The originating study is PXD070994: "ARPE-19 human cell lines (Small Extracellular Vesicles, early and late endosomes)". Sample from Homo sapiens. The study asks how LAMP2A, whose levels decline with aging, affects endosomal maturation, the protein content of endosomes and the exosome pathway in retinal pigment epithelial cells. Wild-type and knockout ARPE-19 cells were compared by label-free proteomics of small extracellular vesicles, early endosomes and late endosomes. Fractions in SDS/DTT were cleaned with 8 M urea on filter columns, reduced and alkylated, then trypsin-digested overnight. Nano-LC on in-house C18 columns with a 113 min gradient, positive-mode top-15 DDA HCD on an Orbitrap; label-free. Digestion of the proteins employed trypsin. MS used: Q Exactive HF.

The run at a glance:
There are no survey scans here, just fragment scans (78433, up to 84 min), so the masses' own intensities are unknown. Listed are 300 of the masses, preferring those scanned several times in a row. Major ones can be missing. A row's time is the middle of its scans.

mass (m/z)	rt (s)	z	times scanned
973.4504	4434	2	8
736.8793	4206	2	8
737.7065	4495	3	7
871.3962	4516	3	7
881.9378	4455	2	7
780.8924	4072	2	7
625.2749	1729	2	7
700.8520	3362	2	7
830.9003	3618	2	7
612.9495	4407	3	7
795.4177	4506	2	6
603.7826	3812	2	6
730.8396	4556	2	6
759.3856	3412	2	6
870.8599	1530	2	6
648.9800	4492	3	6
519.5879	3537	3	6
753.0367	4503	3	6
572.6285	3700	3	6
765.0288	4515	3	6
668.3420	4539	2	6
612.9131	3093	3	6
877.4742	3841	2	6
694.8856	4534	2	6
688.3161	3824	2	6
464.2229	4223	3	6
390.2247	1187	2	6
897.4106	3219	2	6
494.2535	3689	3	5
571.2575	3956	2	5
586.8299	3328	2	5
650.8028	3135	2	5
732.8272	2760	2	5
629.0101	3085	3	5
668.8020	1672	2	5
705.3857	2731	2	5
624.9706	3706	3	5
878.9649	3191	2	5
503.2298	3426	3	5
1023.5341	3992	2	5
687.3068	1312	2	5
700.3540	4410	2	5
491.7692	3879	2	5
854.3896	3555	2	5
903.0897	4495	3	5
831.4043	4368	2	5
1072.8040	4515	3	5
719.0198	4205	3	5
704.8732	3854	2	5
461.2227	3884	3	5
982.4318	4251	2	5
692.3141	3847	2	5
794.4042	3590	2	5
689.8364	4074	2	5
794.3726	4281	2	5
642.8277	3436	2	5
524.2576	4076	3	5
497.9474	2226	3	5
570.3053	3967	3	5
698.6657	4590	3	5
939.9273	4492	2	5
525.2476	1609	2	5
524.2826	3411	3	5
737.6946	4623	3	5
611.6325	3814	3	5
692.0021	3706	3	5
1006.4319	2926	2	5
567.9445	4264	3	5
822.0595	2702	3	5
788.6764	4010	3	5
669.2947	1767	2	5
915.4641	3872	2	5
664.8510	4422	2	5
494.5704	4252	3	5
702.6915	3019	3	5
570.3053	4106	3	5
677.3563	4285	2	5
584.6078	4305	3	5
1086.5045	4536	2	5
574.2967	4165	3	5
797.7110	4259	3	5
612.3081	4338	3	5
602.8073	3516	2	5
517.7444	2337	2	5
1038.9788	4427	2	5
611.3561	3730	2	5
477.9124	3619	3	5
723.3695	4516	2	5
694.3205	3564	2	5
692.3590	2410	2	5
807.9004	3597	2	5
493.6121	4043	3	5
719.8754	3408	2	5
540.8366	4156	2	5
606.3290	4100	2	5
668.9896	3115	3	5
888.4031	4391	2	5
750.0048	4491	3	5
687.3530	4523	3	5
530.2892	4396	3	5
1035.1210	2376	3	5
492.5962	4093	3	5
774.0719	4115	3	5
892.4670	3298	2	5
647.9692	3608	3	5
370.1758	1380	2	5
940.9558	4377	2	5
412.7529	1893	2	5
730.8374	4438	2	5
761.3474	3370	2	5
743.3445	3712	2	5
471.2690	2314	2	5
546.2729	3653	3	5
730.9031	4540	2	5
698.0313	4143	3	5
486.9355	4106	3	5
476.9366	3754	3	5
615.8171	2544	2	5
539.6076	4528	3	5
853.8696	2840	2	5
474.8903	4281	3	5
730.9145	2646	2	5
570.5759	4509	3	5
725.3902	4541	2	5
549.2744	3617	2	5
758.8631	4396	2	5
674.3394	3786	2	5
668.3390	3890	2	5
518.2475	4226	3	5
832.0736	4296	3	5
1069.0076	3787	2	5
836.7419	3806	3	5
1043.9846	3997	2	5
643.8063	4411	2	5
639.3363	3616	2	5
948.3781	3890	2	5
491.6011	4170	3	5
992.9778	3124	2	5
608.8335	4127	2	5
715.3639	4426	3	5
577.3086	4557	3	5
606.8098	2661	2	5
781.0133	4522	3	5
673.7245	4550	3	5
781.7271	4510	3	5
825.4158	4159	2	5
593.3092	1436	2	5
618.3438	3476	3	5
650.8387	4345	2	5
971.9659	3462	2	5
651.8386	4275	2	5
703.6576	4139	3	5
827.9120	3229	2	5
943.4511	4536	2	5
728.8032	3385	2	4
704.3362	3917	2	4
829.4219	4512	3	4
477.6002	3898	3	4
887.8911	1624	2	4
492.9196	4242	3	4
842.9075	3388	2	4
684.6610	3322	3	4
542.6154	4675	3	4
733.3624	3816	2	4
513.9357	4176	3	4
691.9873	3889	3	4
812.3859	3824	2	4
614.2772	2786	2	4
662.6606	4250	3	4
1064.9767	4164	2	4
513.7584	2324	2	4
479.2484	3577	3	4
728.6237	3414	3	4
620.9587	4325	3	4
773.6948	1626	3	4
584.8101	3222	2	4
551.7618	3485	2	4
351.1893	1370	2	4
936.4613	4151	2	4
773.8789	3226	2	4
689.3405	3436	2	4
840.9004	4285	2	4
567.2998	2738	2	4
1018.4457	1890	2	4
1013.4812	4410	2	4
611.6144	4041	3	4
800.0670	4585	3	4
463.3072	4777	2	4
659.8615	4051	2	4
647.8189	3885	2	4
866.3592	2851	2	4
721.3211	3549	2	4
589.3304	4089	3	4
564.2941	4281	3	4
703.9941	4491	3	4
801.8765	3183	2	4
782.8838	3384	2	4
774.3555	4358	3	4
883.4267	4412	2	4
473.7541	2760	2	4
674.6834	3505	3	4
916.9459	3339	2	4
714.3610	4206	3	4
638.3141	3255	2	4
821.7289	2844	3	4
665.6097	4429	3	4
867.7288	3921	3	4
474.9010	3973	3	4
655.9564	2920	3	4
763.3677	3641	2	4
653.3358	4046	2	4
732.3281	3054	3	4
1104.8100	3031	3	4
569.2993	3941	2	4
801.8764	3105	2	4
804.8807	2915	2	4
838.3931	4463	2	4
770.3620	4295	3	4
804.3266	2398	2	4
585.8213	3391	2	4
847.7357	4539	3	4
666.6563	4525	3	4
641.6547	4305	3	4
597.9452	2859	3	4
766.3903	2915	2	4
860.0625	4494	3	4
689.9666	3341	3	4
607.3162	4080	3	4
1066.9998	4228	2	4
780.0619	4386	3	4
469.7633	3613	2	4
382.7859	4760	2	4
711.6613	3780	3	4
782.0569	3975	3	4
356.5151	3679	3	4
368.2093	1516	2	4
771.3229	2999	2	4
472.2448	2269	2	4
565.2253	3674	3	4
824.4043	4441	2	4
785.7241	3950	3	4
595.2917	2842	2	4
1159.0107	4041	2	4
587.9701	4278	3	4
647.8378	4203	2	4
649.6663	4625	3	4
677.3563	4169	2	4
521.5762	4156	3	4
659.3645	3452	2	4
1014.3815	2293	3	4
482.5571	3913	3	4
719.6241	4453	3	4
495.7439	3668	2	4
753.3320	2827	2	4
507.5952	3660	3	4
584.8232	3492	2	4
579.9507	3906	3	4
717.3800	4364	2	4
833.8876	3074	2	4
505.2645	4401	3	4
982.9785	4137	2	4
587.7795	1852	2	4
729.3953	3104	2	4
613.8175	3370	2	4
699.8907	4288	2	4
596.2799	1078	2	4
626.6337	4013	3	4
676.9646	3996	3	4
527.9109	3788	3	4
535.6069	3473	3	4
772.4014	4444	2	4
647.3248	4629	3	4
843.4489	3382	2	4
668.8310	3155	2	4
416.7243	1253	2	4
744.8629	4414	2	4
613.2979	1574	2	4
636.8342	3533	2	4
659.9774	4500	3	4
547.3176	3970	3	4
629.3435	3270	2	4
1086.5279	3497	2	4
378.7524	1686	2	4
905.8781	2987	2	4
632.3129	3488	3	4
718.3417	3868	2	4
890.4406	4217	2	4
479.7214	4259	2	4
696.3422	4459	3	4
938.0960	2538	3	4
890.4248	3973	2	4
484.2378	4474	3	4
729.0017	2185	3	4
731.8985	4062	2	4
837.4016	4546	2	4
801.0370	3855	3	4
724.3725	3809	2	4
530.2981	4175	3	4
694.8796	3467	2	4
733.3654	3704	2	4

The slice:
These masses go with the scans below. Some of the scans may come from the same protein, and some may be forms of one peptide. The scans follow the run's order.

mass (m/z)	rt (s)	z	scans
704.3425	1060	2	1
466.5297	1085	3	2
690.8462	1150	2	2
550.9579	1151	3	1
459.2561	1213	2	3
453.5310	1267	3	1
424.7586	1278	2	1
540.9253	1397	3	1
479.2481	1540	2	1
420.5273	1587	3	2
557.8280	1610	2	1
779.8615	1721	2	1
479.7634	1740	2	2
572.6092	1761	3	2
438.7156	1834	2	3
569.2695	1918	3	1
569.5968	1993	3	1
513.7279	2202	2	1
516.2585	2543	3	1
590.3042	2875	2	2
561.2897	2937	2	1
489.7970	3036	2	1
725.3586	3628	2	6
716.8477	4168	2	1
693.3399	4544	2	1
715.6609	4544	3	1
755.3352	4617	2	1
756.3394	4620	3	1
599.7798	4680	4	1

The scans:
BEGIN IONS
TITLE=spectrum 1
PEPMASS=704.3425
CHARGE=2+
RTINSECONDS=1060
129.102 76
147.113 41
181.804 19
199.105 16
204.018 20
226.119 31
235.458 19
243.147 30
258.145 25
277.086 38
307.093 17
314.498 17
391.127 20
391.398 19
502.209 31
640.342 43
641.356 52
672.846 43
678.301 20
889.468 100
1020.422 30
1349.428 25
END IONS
Peptide call: M[Oxidation]ENKPTSSELQK
How sure: 0.90
Annotated peaks: 889.468 y8, 129.102 y1-H2O, 147.113 y1, 277.086 b2, 502.209 b9-NH3(2+), 1020.422 b9, 258.145 y2-NH3, 391.127 b3

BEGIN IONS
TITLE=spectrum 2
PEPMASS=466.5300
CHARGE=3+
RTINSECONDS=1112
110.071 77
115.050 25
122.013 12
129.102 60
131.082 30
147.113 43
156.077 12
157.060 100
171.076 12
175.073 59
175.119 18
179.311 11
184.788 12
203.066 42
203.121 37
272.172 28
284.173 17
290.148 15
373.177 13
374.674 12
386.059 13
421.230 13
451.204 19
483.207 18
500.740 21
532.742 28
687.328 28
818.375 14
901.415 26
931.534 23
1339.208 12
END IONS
Peptide call: SDMVM[Oxidation]MHEHHK
How sure: 0.95
Could also be: SDMVMM[Oxidation]HEHHK (confidence 0.05)
Localization is not certain.
Annotated peaks, assuming the first: 110.071 imm H, 129.102 y1-H2O, 175.073 a2, 147.113 y1, 203.066 b2, 687.328 y5, 532.742 y8(2+), 901.415 y7-CH4SO, 500.740 y8-CH4SO(2+), 483.207 y7(2+), 284.173 y2, 818.375 y6, 421.230 y3

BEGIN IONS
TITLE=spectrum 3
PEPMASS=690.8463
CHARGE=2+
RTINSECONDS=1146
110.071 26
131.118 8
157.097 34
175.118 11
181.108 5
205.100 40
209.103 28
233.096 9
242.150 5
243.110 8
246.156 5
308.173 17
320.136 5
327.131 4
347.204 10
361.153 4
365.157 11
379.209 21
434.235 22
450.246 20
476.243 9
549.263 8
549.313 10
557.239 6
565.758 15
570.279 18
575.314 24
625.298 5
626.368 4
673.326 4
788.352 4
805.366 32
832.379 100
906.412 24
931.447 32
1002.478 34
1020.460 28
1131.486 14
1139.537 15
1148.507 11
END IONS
Peptide call: LQHAVPADDGTTR
How sure: 0.99
Annotated peaks: 832.379 y8, 1002.478 y10, 931.447 y9, 209.103 internal HA, 110.071 imm H, 434.235 y4, 379.209 b3, 450.246 b4, 570.279 y11(2+), 308.173 internal HAV, 1139.537 y11, 175.118 y1, 549.313 b5, 549.263 y5, 242.150 b2, 181.108 internal HA-CO, 625.298 y12-H2O(2+)
Another precursor seems to contribute: TMQNTNDVETAR [z=2] - 233.096 b2, 246.156 y2, 347.204 y3, 361.153 b3, 476.243 y4, 575.314 y5

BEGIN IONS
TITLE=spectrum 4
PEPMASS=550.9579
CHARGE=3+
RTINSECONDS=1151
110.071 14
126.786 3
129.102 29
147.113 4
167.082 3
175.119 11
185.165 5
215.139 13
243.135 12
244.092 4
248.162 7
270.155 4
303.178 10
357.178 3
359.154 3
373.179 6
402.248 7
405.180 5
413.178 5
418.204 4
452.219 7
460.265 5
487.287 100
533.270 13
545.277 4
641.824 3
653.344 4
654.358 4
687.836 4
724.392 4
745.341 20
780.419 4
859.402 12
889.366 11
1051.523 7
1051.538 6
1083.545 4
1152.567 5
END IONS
Peptide call: KLQETPTEANHVQR
How sure: 0.99
Annotated peaks: 110.071 imm H, 175.119 y1, 303.178 y2, 402.248 y3, 1051.523 y9, 1152.567 y10, 418.204 y7-H2O(2+), 270.155 y4(2+), 545.277 prec-NH3(3+), 653.344 y5, 780.419 b7-H2O, 724.392 y6, 359.154 internal QET

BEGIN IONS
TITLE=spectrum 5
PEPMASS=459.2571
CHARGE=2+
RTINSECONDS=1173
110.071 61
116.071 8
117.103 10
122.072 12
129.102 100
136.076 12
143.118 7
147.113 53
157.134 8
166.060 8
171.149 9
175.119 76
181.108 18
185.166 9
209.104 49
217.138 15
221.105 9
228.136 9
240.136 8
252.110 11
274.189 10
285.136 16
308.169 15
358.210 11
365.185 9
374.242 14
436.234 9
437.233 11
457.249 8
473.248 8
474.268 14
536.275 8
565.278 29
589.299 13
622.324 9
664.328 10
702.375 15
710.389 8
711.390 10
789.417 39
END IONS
Peptide call: KSIDAEVR
How sure: 0.99
Annotated peaks: 175.119 y1, 789.417 y7, 702.375 y6, 474.268 y4, 589.299 y5, 274.189 y2, 457.249 y4-NH3

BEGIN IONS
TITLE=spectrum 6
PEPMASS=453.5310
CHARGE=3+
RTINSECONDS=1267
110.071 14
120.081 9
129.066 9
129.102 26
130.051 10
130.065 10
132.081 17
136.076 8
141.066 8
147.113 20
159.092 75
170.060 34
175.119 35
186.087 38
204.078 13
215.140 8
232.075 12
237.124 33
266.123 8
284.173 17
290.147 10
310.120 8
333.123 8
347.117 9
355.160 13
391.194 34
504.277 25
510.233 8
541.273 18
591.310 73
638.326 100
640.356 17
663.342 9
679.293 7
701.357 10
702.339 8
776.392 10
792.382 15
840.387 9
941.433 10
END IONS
Peptide call: WC[Carbamidomethyl]ATSDPEQHK
How sure: 0.99
Annotated peaks: 638.326 y5, 159.092 imm W, 129.102 y1-H2O, 147.113 y1, 541.273 y4, 284.173 y2, 110.071 imm H, 355.160 internal PEQ, 941.433 y8, 347.117 b2, 840.387 y7, 333.123 internal C[Carbamidomethyl]AT

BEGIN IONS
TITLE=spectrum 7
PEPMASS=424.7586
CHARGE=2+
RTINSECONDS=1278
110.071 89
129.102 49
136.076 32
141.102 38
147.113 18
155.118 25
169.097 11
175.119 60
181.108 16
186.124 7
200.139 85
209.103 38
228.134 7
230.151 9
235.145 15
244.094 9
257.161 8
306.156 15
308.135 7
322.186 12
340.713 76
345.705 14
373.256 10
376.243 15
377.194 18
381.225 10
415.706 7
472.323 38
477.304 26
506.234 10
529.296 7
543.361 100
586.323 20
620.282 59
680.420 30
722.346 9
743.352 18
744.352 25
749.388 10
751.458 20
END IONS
Peptide call: PAHAVVVR
How sure: 0.99
Annotated peaks: 543.361 y5, 110.071 imm H, 340.713 y6(2+), 175.119 y1, 472.323 y4, 209.103 internal AH, 141.102 a2, 680.420 y6, 751.458 y7, 377.194 b4, 181.108 internal AH-CO, 306.156 b3, 169.097 b2, 373.256 y3, 257.161 y2-NH3

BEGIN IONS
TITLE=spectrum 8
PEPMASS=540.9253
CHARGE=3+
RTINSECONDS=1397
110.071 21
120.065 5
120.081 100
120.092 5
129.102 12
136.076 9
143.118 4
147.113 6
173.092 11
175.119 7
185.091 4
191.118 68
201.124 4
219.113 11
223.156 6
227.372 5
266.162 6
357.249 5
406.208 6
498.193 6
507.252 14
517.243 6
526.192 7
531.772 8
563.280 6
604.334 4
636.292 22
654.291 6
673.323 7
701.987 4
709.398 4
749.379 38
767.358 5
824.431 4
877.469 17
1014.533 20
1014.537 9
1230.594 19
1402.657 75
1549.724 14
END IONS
Peptide call: AFGDSEHKLETSSGR
How sure: 0.99
Annotated peaks: 120.081 imm F, 1402.657 y13, 191.118 a2, 749.379 y7, 636.292 y6, 110.071 imm H, 1014.533 y9, 877.469 y8, 1549.724 y14, 507.252 y5, 219.113 b2, 175.119 y1, 673.323 y12(2+), 406.208 y4, 517.243 y14(3+), 266.162 internal HK

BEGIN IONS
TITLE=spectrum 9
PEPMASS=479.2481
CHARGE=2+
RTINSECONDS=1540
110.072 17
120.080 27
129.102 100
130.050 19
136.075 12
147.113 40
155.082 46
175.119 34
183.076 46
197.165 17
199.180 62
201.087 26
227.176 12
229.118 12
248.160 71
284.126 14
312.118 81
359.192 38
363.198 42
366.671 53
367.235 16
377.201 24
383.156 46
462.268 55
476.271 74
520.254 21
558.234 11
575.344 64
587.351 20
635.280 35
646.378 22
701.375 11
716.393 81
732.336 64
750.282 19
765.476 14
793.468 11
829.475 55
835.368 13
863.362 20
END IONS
Peptide call: EAE[Dehydrated]AVVETK
How sure: 0.85
Annotated peaks: 129.102 y1-H2O, 312.118 b3, 476.271 y4, 248.160 y2, 575.344 y5, 183.076 b2-H2O, 383.156 b4, 147.113 y1, 359.192 y3-H2O, 201.087 b2, 377.201 y3, 646.378 y6, 284.126 a3

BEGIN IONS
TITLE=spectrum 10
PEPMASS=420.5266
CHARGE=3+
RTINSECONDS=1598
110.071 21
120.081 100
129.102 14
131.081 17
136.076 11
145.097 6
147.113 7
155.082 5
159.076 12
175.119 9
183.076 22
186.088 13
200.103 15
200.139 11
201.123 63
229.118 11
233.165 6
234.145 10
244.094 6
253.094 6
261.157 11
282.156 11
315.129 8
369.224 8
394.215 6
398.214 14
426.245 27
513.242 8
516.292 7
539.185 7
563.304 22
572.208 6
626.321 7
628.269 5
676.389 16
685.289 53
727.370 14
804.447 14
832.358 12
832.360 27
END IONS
Peptide call: AQDLFGDDHNK
How sure: 0.99
Annotated peaks: 120.081 imm F, 201.123 internal DL-CO, 685.289 y6, 183.076 b2-NH3, 110.071 imm H, 131.081 y2(2+), 200.103 b2, 129.102 y1-H2O, 398.214 y3, 832.358 y7, 261.157 y2, 229.118 internal DL, 513.242 y4, 315.129 b3, 147.113 y1, 244.094 internal QD, 253.094 internal DH, 628.269 y5

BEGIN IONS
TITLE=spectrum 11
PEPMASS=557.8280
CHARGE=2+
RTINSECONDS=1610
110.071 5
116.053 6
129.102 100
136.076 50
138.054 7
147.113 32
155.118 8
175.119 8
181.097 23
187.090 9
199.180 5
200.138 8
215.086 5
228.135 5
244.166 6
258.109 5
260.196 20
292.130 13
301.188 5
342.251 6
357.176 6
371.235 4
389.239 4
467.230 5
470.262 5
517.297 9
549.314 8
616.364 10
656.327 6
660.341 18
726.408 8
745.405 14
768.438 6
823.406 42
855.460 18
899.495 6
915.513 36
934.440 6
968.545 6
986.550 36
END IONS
Peptide call: KAGIEVQEIK
How sure: 0.99
Annotated peaks: 129.102 y1-H2O, 986.550 y9, 915.513 y8, 147.113 y1, 260.196 y2, 855.460 b8, 745.405 y6, 616.364 y5, 517.297 y4, 200.138 b2, 549.314 prec-NH3(2+), 726.408 b7, 357.176 internal EVQ, 968.545 b9, 470.262 internal IEVQ, 389.239 y3

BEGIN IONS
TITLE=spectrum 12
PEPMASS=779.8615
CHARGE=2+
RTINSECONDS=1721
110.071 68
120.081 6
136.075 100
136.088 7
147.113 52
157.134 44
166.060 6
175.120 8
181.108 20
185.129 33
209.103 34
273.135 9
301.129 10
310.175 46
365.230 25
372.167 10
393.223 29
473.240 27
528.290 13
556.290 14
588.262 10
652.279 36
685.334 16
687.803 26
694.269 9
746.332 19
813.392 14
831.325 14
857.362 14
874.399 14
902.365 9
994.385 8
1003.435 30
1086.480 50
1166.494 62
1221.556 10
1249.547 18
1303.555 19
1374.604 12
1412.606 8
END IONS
Peptide call: AIAHYEQSADYYK
How sure: 0.99
Annotated peaks: 136.075 imm Y, 110.071 imm H, 1166.494 y9, 147.113 y1, 1086.480 b10, 310.175 y2, 157.134 a2, 652.279 y10(2+), 209.103 internal AH, 185.129 b2, 1003.435 y8, 393.223 b4, 473.240 y3, 687.803 y11(2+), 365.230 a4, 181.108 internal AH-CO, 1303.555 y10, 746.332 y6, 1249.547 b11, 685.334 b6, 556.290 b5, 857.362 y7-NH3, 813.392 b7, 874.399 y7, 528.290 a5, 1374.604 y11, 301.129 internal HY, 588.262 y4, 1221.556 a11, 372.167 internal AHY, 273.135 internal HY-CO, 1412.606 b12

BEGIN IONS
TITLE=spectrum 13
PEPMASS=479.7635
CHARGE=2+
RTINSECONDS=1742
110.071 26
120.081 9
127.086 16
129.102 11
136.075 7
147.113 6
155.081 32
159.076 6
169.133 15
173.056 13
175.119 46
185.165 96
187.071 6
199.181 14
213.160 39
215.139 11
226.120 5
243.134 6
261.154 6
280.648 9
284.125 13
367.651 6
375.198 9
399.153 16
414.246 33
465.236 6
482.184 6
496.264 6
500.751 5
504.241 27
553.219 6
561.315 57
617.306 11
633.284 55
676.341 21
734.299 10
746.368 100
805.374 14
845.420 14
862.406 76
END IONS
Peptide call: LVIEEAER
How sure: 0.99
Annotated peaks: 746.368 y6, 185.165 a2, 633.284 y5, 175.119 y1, 213.160 b2, 504.241 y4, 215.139 internal IE-CO, 375.198 y3, 243.134 internal IE

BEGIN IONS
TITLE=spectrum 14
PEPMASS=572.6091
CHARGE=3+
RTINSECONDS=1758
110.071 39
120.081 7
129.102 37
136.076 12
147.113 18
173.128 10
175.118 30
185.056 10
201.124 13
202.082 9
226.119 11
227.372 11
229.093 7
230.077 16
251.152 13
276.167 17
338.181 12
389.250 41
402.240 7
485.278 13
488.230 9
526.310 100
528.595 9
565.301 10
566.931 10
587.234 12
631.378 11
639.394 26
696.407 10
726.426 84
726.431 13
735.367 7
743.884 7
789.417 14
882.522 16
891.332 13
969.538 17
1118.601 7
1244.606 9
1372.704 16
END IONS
Peptide call: DNNKDC[Carbamidomethyl]SGVSLHLTR
How sure: 0.99
Annotated peaks: 526.310 y4, 726.426 y6, 389.250 y3, 110.071 imm H, 175.118 y1, 639.394 y5, 276.167 y2, 969.538 y9, 1372.704 y12, 230.077 b2, 882.522 y8, 251.152 internal LH, 201.124 internal SL, 891.332 b8, 485.278 y9(2+), 338.181 internal SLH, 587.234 b5, 173.128 internal SL-CO, 566.931 prec-NH3(3+), 565.301 y10(2+), 1244.606 y11, 202.082 a2, 743.884 y13(2+), 735.367 y13-NH3(2+), 229.093 internal NN

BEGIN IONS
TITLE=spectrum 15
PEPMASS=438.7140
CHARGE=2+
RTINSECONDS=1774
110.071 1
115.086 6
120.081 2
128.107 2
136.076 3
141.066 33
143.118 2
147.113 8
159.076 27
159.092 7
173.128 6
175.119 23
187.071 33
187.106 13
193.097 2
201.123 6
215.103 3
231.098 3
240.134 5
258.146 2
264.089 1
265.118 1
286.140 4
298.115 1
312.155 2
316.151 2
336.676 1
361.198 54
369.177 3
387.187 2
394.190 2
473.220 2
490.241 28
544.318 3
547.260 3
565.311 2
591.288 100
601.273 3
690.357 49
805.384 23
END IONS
Peptide call: ADVTEWR
How sure: 0.99
Annotated peaks: 591.288 y4, 361.198 y2, 690.357 y5, 187.071 b2, 490.241 y3, 159.076 a2, 805.384 y6, 175.119 y1, 187.106 internal DV-CO, 159.092 imm W, 201.123 internal VT, 173.128 internal VT-CO, 286.140 b3, 231.098 internal TE, 215.103 internal DV, 369.177 b4-H2O, 394.190 y6-H2O(2+), 387.187 b4, 258.146 a3, 316.151 internal DVT, 336.676 y5-H2O(2+)

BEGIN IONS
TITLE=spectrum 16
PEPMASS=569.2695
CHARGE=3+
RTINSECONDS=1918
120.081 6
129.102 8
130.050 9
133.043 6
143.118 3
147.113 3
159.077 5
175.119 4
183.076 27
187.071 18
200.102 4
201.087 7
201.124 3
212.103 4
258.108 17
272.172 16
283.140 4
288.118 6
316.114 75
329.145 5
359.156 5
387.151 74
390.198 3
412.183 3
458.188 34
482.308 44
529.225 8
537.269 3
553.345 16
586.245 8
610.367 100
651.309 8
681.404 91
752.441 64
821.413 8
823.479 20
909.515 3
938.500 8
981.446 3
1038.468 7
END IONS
Peptide call: AQDLFGDDHNKNGFK
How sure: 0.60
Annotated peaks: 183.076 b2-NH3, 129.102 y1-H2O, 120.081 imm F, 200.102 b2, 147.113 y1

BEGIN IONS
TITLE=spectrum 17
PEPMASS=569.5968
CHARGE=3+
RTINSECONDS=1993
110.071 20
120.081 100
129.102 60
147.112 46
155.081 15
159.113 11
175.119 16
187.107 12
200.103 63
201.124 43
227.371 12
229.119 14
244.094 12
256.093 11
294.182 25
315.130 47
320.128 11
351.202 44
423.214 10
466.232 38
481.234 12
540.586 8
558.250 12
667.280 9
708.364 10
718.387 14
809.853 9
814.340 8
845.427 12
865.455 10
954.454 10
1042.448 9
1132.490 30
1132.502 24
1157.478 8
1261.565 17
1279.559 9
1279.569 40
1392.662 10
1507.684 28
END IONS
Relative to scan 10, this peptide measures about 447.21 Da heavier. The peaks in common include that scan's b2, b3 and y1. Moved by the same mass: scan 10's y2 to 708.364 (y6 here), y3 to 845.427 (y7 here), y6 to 1132.502 (y10 here), y7 to 1279.569 (y11 here).
Peptide call: AQDLFGDDHNKN[Deamidated]GFK
How sure: 0.98
Annotated peaks: 120.081 imm F, 200.103 b2, 129.102 y1-H2O, 315.130 b3, 147.112 y1, 351.202 y3, 201.124 internal DL-CO, 1279.569 y11, 466.232 y4, 1507.684 y13, 294.182 y2, 1132.502 y10, 110.071 imm H, 1261.565 y11-H2O, 229.119 internal DL, 845.427 y7, 244.094 internal QD, 558.250 b5-NH3, 423.214 y7(2+), 708.364 y6, 1392.662 y12, 809.853 y14-NH3(2+)

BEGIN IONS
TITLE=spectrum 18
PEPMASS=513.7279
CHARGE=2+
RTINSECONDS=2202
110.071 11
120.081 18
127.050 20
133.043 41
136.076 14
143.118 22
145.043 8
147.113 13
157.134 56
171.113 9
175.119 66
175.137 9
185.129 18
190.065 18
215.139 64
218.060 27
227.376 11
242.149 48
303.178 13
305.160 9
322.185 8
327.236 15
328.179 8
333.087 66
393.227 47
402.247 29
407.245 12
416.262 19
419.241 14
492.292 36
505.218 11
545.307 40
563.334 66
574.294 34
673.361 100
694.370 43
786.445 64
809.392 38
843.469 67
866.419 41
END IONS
Peptide call: C[Carbamidomethyl]GDMAVAFR
How sure: 0.99
Annotated peaks: 563.334 y5, 333.087 b3, 175.119 y1, 242.149 internal AVA, 393.227 y3, 694.370 y6, 133.043 a1, 866.419 y8, 809.392 y7, 492.292 y4, 218.060 b2, 143.118 internal AV-CO, 120.081 imm F, 190.065 a2, 505.218 prec-NH3(2+), 305.160 y2-NH3, 171.113 internal AV, 322.185 y2

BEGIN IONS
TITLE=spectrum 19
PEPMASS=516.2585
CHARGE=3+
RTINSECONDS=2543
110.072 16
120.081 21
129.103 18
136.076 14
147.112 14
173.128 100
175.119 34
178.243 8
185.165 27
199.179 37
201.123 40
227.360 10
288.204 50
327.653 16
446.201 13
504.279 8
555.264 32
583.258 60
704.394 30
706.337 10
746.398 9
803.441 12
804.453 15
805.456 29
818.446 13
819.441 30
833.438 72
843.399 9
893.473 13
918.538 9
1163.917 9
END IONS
Peptide call: RDSSHAFTLDELR
How sure: 0.99
Annotated peaks: 583.258 b5, 288.204 y2, 175.119 y1, 555.264 a5, 120.081 imm F, 327.653 b6(2+), 110.072 imm H, 893.473 y7, 446.201 b4, 746.398 y6

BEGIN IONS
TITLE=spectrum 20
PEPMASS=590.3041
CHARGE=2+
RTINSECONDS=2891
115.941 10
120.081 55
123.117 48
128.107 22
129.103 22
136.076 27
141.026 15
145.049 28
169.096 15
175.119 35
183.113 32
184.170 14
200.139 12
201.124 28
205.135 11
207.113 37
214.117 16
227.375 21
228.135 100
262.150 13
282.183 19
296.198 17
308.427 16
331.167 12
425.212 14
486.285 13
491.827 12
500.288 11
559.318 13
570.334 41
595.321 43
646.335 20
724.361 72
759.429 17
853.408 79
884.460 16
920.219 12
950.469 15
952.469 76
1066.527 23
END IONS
Peptide call: LNVEEGLYSR
How sure: 0.99
Annotated peaks: 228.135 b2, 853.408 y7, 952.469 y8, 724.361 y6, 595.321 y5, 175.119 y1, 136.076 imm Y, 1066.527 y9, 214.117 internal NV, 425.212 y3, 262.150 y2, 200.139 a2

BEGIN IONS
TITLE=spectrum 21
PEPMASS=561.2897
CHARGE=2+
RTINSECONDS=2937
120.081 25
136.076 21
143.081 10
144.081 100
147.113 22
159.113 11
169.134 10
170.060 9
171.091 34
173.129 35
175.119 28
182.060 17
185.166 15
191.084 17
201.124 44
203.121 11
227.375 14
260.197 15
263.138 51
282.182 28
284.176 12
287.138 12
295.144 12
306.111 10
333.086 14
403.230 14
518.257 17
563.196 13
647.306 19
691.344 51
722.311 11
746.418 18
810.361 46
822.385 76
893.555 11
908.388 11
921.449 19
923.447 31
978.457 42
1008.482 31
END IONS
Peptide call: LSVMGC[Carbamidomethyl]DVLK
How sure: 0.99
Annotated peaks: 822.385 y7, 691.344 y6, 201.124 b2, 173.129 a2, 1008.482 y9, 282.182 b3-H2O, 147.113 y1, 921.449 y8, 260.197 y2, 333.086 internal GC[Carbamidomethyl]D

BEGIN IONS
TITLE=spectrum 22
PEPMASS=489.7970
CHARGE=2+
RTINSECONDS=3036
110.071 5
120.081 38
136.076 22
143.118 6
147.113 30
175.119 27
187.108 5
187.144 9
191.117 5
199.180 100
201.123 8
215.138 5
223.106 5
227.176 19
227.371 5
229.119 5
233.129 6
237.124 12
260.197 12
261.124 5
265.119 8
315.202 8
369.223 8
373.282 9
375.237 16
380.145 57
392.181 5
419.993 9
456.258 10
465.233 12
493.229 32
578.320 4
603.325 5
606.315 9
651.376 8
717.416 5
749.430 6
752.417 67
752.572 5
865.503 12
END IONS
Peptide call: IITYDLIK
How sure: 0.85
Annotated peaks: 199.180 a2, 752.417 y6, 380.145 internal TYD, 493.229 internal ITYD, 147.113 y1, 136.076 imm Y, 227.176 b2, 260.197 y2, 237.124 internal TY-CO, 865.503 y7, 373.282 y3, 606.315 b5, 187.144 internal IT-CO, 265.119 internal TY, 651.376 y5, 201.123 internal DL-CO, 215.138 internal IT, 229.119 internal DL, 392.181 internal YDL, 578.320 a5

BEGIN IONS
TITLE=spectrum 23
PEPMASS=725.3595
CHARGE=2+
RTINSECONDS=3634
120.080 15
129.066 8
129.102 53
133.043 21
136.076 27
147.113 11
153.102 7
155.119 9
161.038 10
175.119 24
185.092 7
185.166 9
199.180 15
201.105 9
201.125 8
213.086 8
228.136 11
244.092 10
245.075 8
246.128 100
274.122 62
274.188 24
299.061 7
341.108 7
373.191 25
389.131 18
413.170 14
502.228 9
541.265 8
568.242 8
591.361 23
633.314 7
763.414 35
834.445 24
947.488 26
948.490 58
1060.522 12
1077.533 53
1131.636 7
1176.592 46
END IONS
Peptide call: C[Carbamidomethyl]LVENAGDVAFVR
How sure: 0.99
Annotated peaks: 246.128 a2, 274.122 b2, 948.490 y9, 1077.533 y10, 1176.592 y11, 763.414 y7, 373.191 b3, 274.188 y2, 834.445 y8, 175.119 y1, 591.361 y5, 133.043 a1, 120.080 imm F, 244.092 internal EN, 502.228 b4, 129.066 internal AG

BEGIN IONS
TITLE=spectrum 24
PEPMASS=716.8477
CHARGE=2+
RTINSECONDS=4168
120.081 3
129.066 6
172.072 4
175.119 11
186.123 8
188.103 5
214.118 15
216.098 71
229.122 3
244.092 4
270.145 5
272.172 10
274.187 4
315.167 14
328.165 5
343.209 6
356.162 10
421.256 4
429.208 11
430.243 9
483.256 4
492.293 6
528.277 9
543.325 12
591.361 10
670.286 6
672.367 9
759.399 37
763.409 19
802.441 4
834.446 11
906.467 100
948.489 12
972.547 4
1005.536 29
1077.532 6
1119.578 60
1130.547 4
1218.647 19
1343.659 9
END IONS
Against scan 23, this peptide measures about 17.02 Da lighter. Shared peaks include scan 23's y1, y2, y5, y7, y8, y9 and y10. Shifted by that mass: scan 23's b3 to 356.162.
Peptide call: C[Pyro-carbamidomethyl]LVENAGDVAFVR
How sure: 0.70
Annotated peaks: 763.409 y7, 948.489 y9, 834.446 y8, 175.119 y1, 591.361 y5, 356.162 b3, 1077.532 y10, 492.293 y4, 670.286 b6, 328.165 a3, 274.187 y2, 421.256 y3, 120.081 imm F

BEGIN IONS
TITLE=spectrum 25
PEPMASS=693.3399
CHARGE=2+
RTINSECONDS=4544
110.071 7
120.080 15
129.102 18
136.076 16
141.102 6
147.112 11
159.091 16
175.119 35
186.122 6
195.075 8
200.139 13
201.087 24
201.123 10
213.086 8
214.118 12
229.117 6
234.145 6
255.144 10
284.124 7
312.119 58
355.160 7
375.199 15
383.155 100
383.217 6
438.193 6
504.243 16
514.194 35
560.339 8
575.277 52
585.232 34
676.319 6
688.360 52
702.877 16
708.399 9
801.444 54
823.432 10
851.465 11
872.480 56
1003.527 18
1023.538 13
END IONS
Peptide call: EAE[Dehydrated]AMALLAEAER
How sure: 0.85
Annotated peaks: 383.155 b4, 312.119 b3, 872.480 y8, 801.444 y7, 575.277 y5, 688.360 y6, 175.119 y1, 514.194 b5, 585.232 b6, 201.087 b2, 1003.527 y9, 504.243 y4, 375.199 y3, 284.124 a3, 355.160 a4

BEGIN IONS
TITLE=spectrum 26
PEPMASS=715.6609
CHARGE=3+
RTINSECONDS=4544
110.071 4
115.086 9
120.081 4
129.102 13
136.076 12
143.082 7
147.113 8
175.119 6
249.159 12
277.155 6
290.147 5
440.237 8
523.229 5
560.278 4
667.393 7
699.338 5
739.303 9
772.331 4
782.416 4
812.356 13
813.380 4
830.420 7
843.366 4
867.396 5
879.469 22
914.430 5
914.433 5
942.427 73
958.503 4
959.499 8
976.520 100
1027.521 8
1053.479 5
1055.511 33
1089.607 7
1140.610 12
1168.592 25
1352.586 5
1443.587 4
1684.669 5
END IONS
Peptide call: LYLQSPHSYEDPYFDDR
How sure: 0.60
Annotated peaks: 812.356 y6, 249.159 a2, 136.076 imm Y, 277.155 b2, 175.119 y1, 290.147 y2, 1443.587 y11, 110.071 imm H, 120.081 imm F
Another precursor seems to contribute: VANREENEILPPDHLNGVK [z=3] - 147.113 y1, 667.393 y6, 699.338 b6, 782.416 y7, 813.380 b7, 879.469 y8, 942.427 b8, 976.520 y9, 1055.511 b9, 1089.607 y10, 1168.592 b10

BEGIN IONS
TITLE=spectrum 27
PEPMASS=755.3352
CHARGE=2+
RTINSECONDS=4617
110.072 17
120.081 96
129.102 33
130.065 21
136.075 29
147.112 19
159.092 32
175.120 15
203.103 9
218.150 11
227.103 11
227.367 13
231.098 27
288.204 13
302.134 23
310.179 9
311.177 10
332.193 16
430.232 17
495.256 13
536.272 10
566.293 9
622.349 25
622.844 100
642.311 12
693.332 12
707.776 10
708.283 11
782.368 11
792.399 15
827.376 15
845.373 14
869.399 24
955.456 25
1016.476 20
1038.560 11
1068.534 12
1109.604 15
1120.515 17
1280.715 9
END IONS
Peptide call: SFQMFSSEAYGQK
How sure: 0.99
Annotated peaks: 120.081 imm F, 129.102 y1-H2O, 136.075 imm Y, 869.399 y8, 1016.476 y9, 147.112 y1, 332.193 y3, 495.256 y4, 782.368 y7, 566.293 y5

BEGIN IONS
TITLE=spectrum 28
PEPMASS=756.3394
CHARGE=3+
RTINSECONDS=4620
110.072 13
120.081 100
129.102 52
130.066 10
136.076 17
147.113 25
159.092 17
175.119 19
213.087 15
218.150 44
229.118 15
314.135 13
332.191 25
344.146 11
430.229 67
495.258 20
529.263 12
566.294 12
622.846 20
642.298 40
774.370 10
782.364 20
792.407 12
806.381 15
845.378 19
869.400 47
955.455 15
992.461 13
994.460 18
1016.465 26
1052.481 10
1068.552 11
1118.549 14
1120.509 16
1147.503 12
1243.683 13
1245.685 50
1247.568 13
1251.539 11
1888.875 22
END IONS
Against scan 27, this peptide measures about 757.34 Da heavier. The peaks in common include scan 27's y1, y3, y4, y5, y7, y8 and y9.
Peptide call: LFSHEGSSFQMFSSEAYGQK
How sure: 0.99
Annotated peaks: 120.081 imm F, 129.102 y1-H2O, 869.400 y8, 1016.465 y9, 332.191 y3, 147.113 y1, 782.364 y7, 495.258 y4, 845.378 b8, 136.076 imm Y, 1120.509 b10, 992.461 b9, 110.072 imm H, 566.294 y5, 1147.503 y10, 1251.539 b11

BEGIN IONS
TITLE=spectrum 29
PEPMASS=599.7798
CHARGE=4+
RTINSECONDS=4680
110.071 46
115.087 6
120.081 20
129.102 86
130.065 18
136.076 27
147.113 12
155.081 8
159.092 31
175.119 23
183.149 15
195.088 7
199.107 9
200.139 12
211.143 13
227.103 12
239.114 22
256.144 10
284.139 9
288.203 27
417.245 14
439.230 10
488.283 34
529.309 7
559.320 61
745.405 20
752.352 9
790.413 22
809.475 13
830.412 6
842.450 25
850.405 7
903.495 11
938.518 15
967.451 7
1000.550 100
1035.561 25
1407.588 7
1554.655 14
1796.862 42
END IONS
Peptide call: HTTVFDNTNGHNSEPWAAELR
How sure: 0.90
Annotated peaks: 559.320 y5, 110.071 imm H, 488.283 y4, 159.092 imm W, 288.203 y2, 842.450 y7, 175.119 y1, 239.114 b2, 745.405 y6, 120.081 imm F, 1554.655 b14, 417.245 y3, 227.103 internal EP, 256.144 internal PW-CO, 439.230 b4, 199.107 internal EP-CO, 284.139 internal PW, 195.088 internal GH

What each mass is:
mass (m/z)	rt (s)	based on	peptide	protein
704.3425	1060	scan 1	M[Oxidation]ENKPTSSELQK	PAM
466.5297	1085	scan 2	SDMVM[Oxidation]MHEHHK (site uncertain)	PAM
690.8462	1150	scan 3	LQHAVPADDGTTR	PKP4
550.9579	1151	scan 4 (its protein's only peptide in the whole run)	KLQETPTEANHVQR	SLC9B2 (rests on one peptide)
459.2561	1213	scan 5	KSIDAEVR	PKP4
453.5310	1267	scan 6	WC[Carbamidomethyl]ATSDPEQHK	MELTF
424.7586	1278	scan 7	PAHAVVVR	MELTF
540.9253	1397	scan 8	AFGDSEHKLETSSGR	PAM
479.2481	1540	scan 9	EAE[Dehydrated]AVVETK	PAM
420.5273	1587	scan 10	AQDLFGDDHNK	MELTF
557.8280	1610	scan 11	KAGIEVQEIK	PAM
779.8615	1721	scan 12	AIAHYEQSADYYK	NAPA (or a close relative)
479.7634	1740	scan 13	LVIEEAER	CCT4
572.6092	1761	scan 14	DNNKDC[Carbamidomethyl]SGVSLHLTR	PAM
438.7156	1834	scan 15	ADVTEWR	MELTF
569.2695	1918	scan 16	AQDLFGDDHNKNGFK (uncertain)	MELTF, if the peptide is right
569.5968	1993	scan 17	AQDLFGDDHNKN[Deamidated]GFK	MELTF
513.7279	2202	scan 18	C[Carbamidomethyl]GDMAVAFR	MELTF
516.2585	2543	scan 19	RDSSHAFTLDELR	MELTF
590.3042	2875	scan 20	LNVEEGLYSR	GLT8D1
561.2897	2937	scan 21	LSVMGC[Carbamidomethyl]DVLK	MELTF
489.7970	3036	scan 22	IITYDLIK	SLC27A2
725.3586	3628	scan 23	C[Carbamidomethyl]LVENAGDVAFVR	MELTF
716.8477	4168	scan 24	C[Pyro-carbamidomethyl]LVENAGDVAFVR (uncertain)	MELTF, if the peptide is right
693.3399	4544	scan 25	EAE[Dehydrated]AMALLAEAER	NAPA
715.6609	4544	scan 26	LYLQSPHSYEDPYFDDR (uncertain)	PKP4, if the peptide is right
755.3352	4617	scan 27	SFQMFSSEAYGQK	MELTF
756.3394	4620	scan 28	LFSHEGSSFQMFSSEAYGQK	MELTF
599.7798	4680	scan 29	HTTVFDNTNGHNSEPWAAELR	MELTF

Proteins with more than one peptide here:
- Scans 1, 2, 8, 9, 11 and 14: 6 peptides of Peptidyl-glycine alpha-amidating monooxygenase (PAM, P19021). These scans cover residues 176-190, 353-363, 819-849 and 894-908 of its 973 residues.
- Scans 3 and 5: 2 peptides of Plakophilin-4 (PKP4, Q99569). These scans cover residues 497-509 and 625-632 of its 1192 residues. Scan 26 may belong here too.
- Scans 6, 7, 10, 15, 17, 18, 19, 21, 23, 27, 28 and 29: 12 peptides of Melanotransferrin (MELTF, P08582). These scans cover residues 25-35, 153-162, 263-269, 277-284, 302-321, 379-387, 459-471, 562-595 and 645-659 of its 738 residues. Scans 16 and 24 may belong here too.
- Scans 12 and 25: 2 peptides of Alpha-soluble NSF attachment protein (NAPA, P54920). These scans cover residues 7-19 and 141-153 of its 295 residues. 1 of the peptides could also come from a close relative.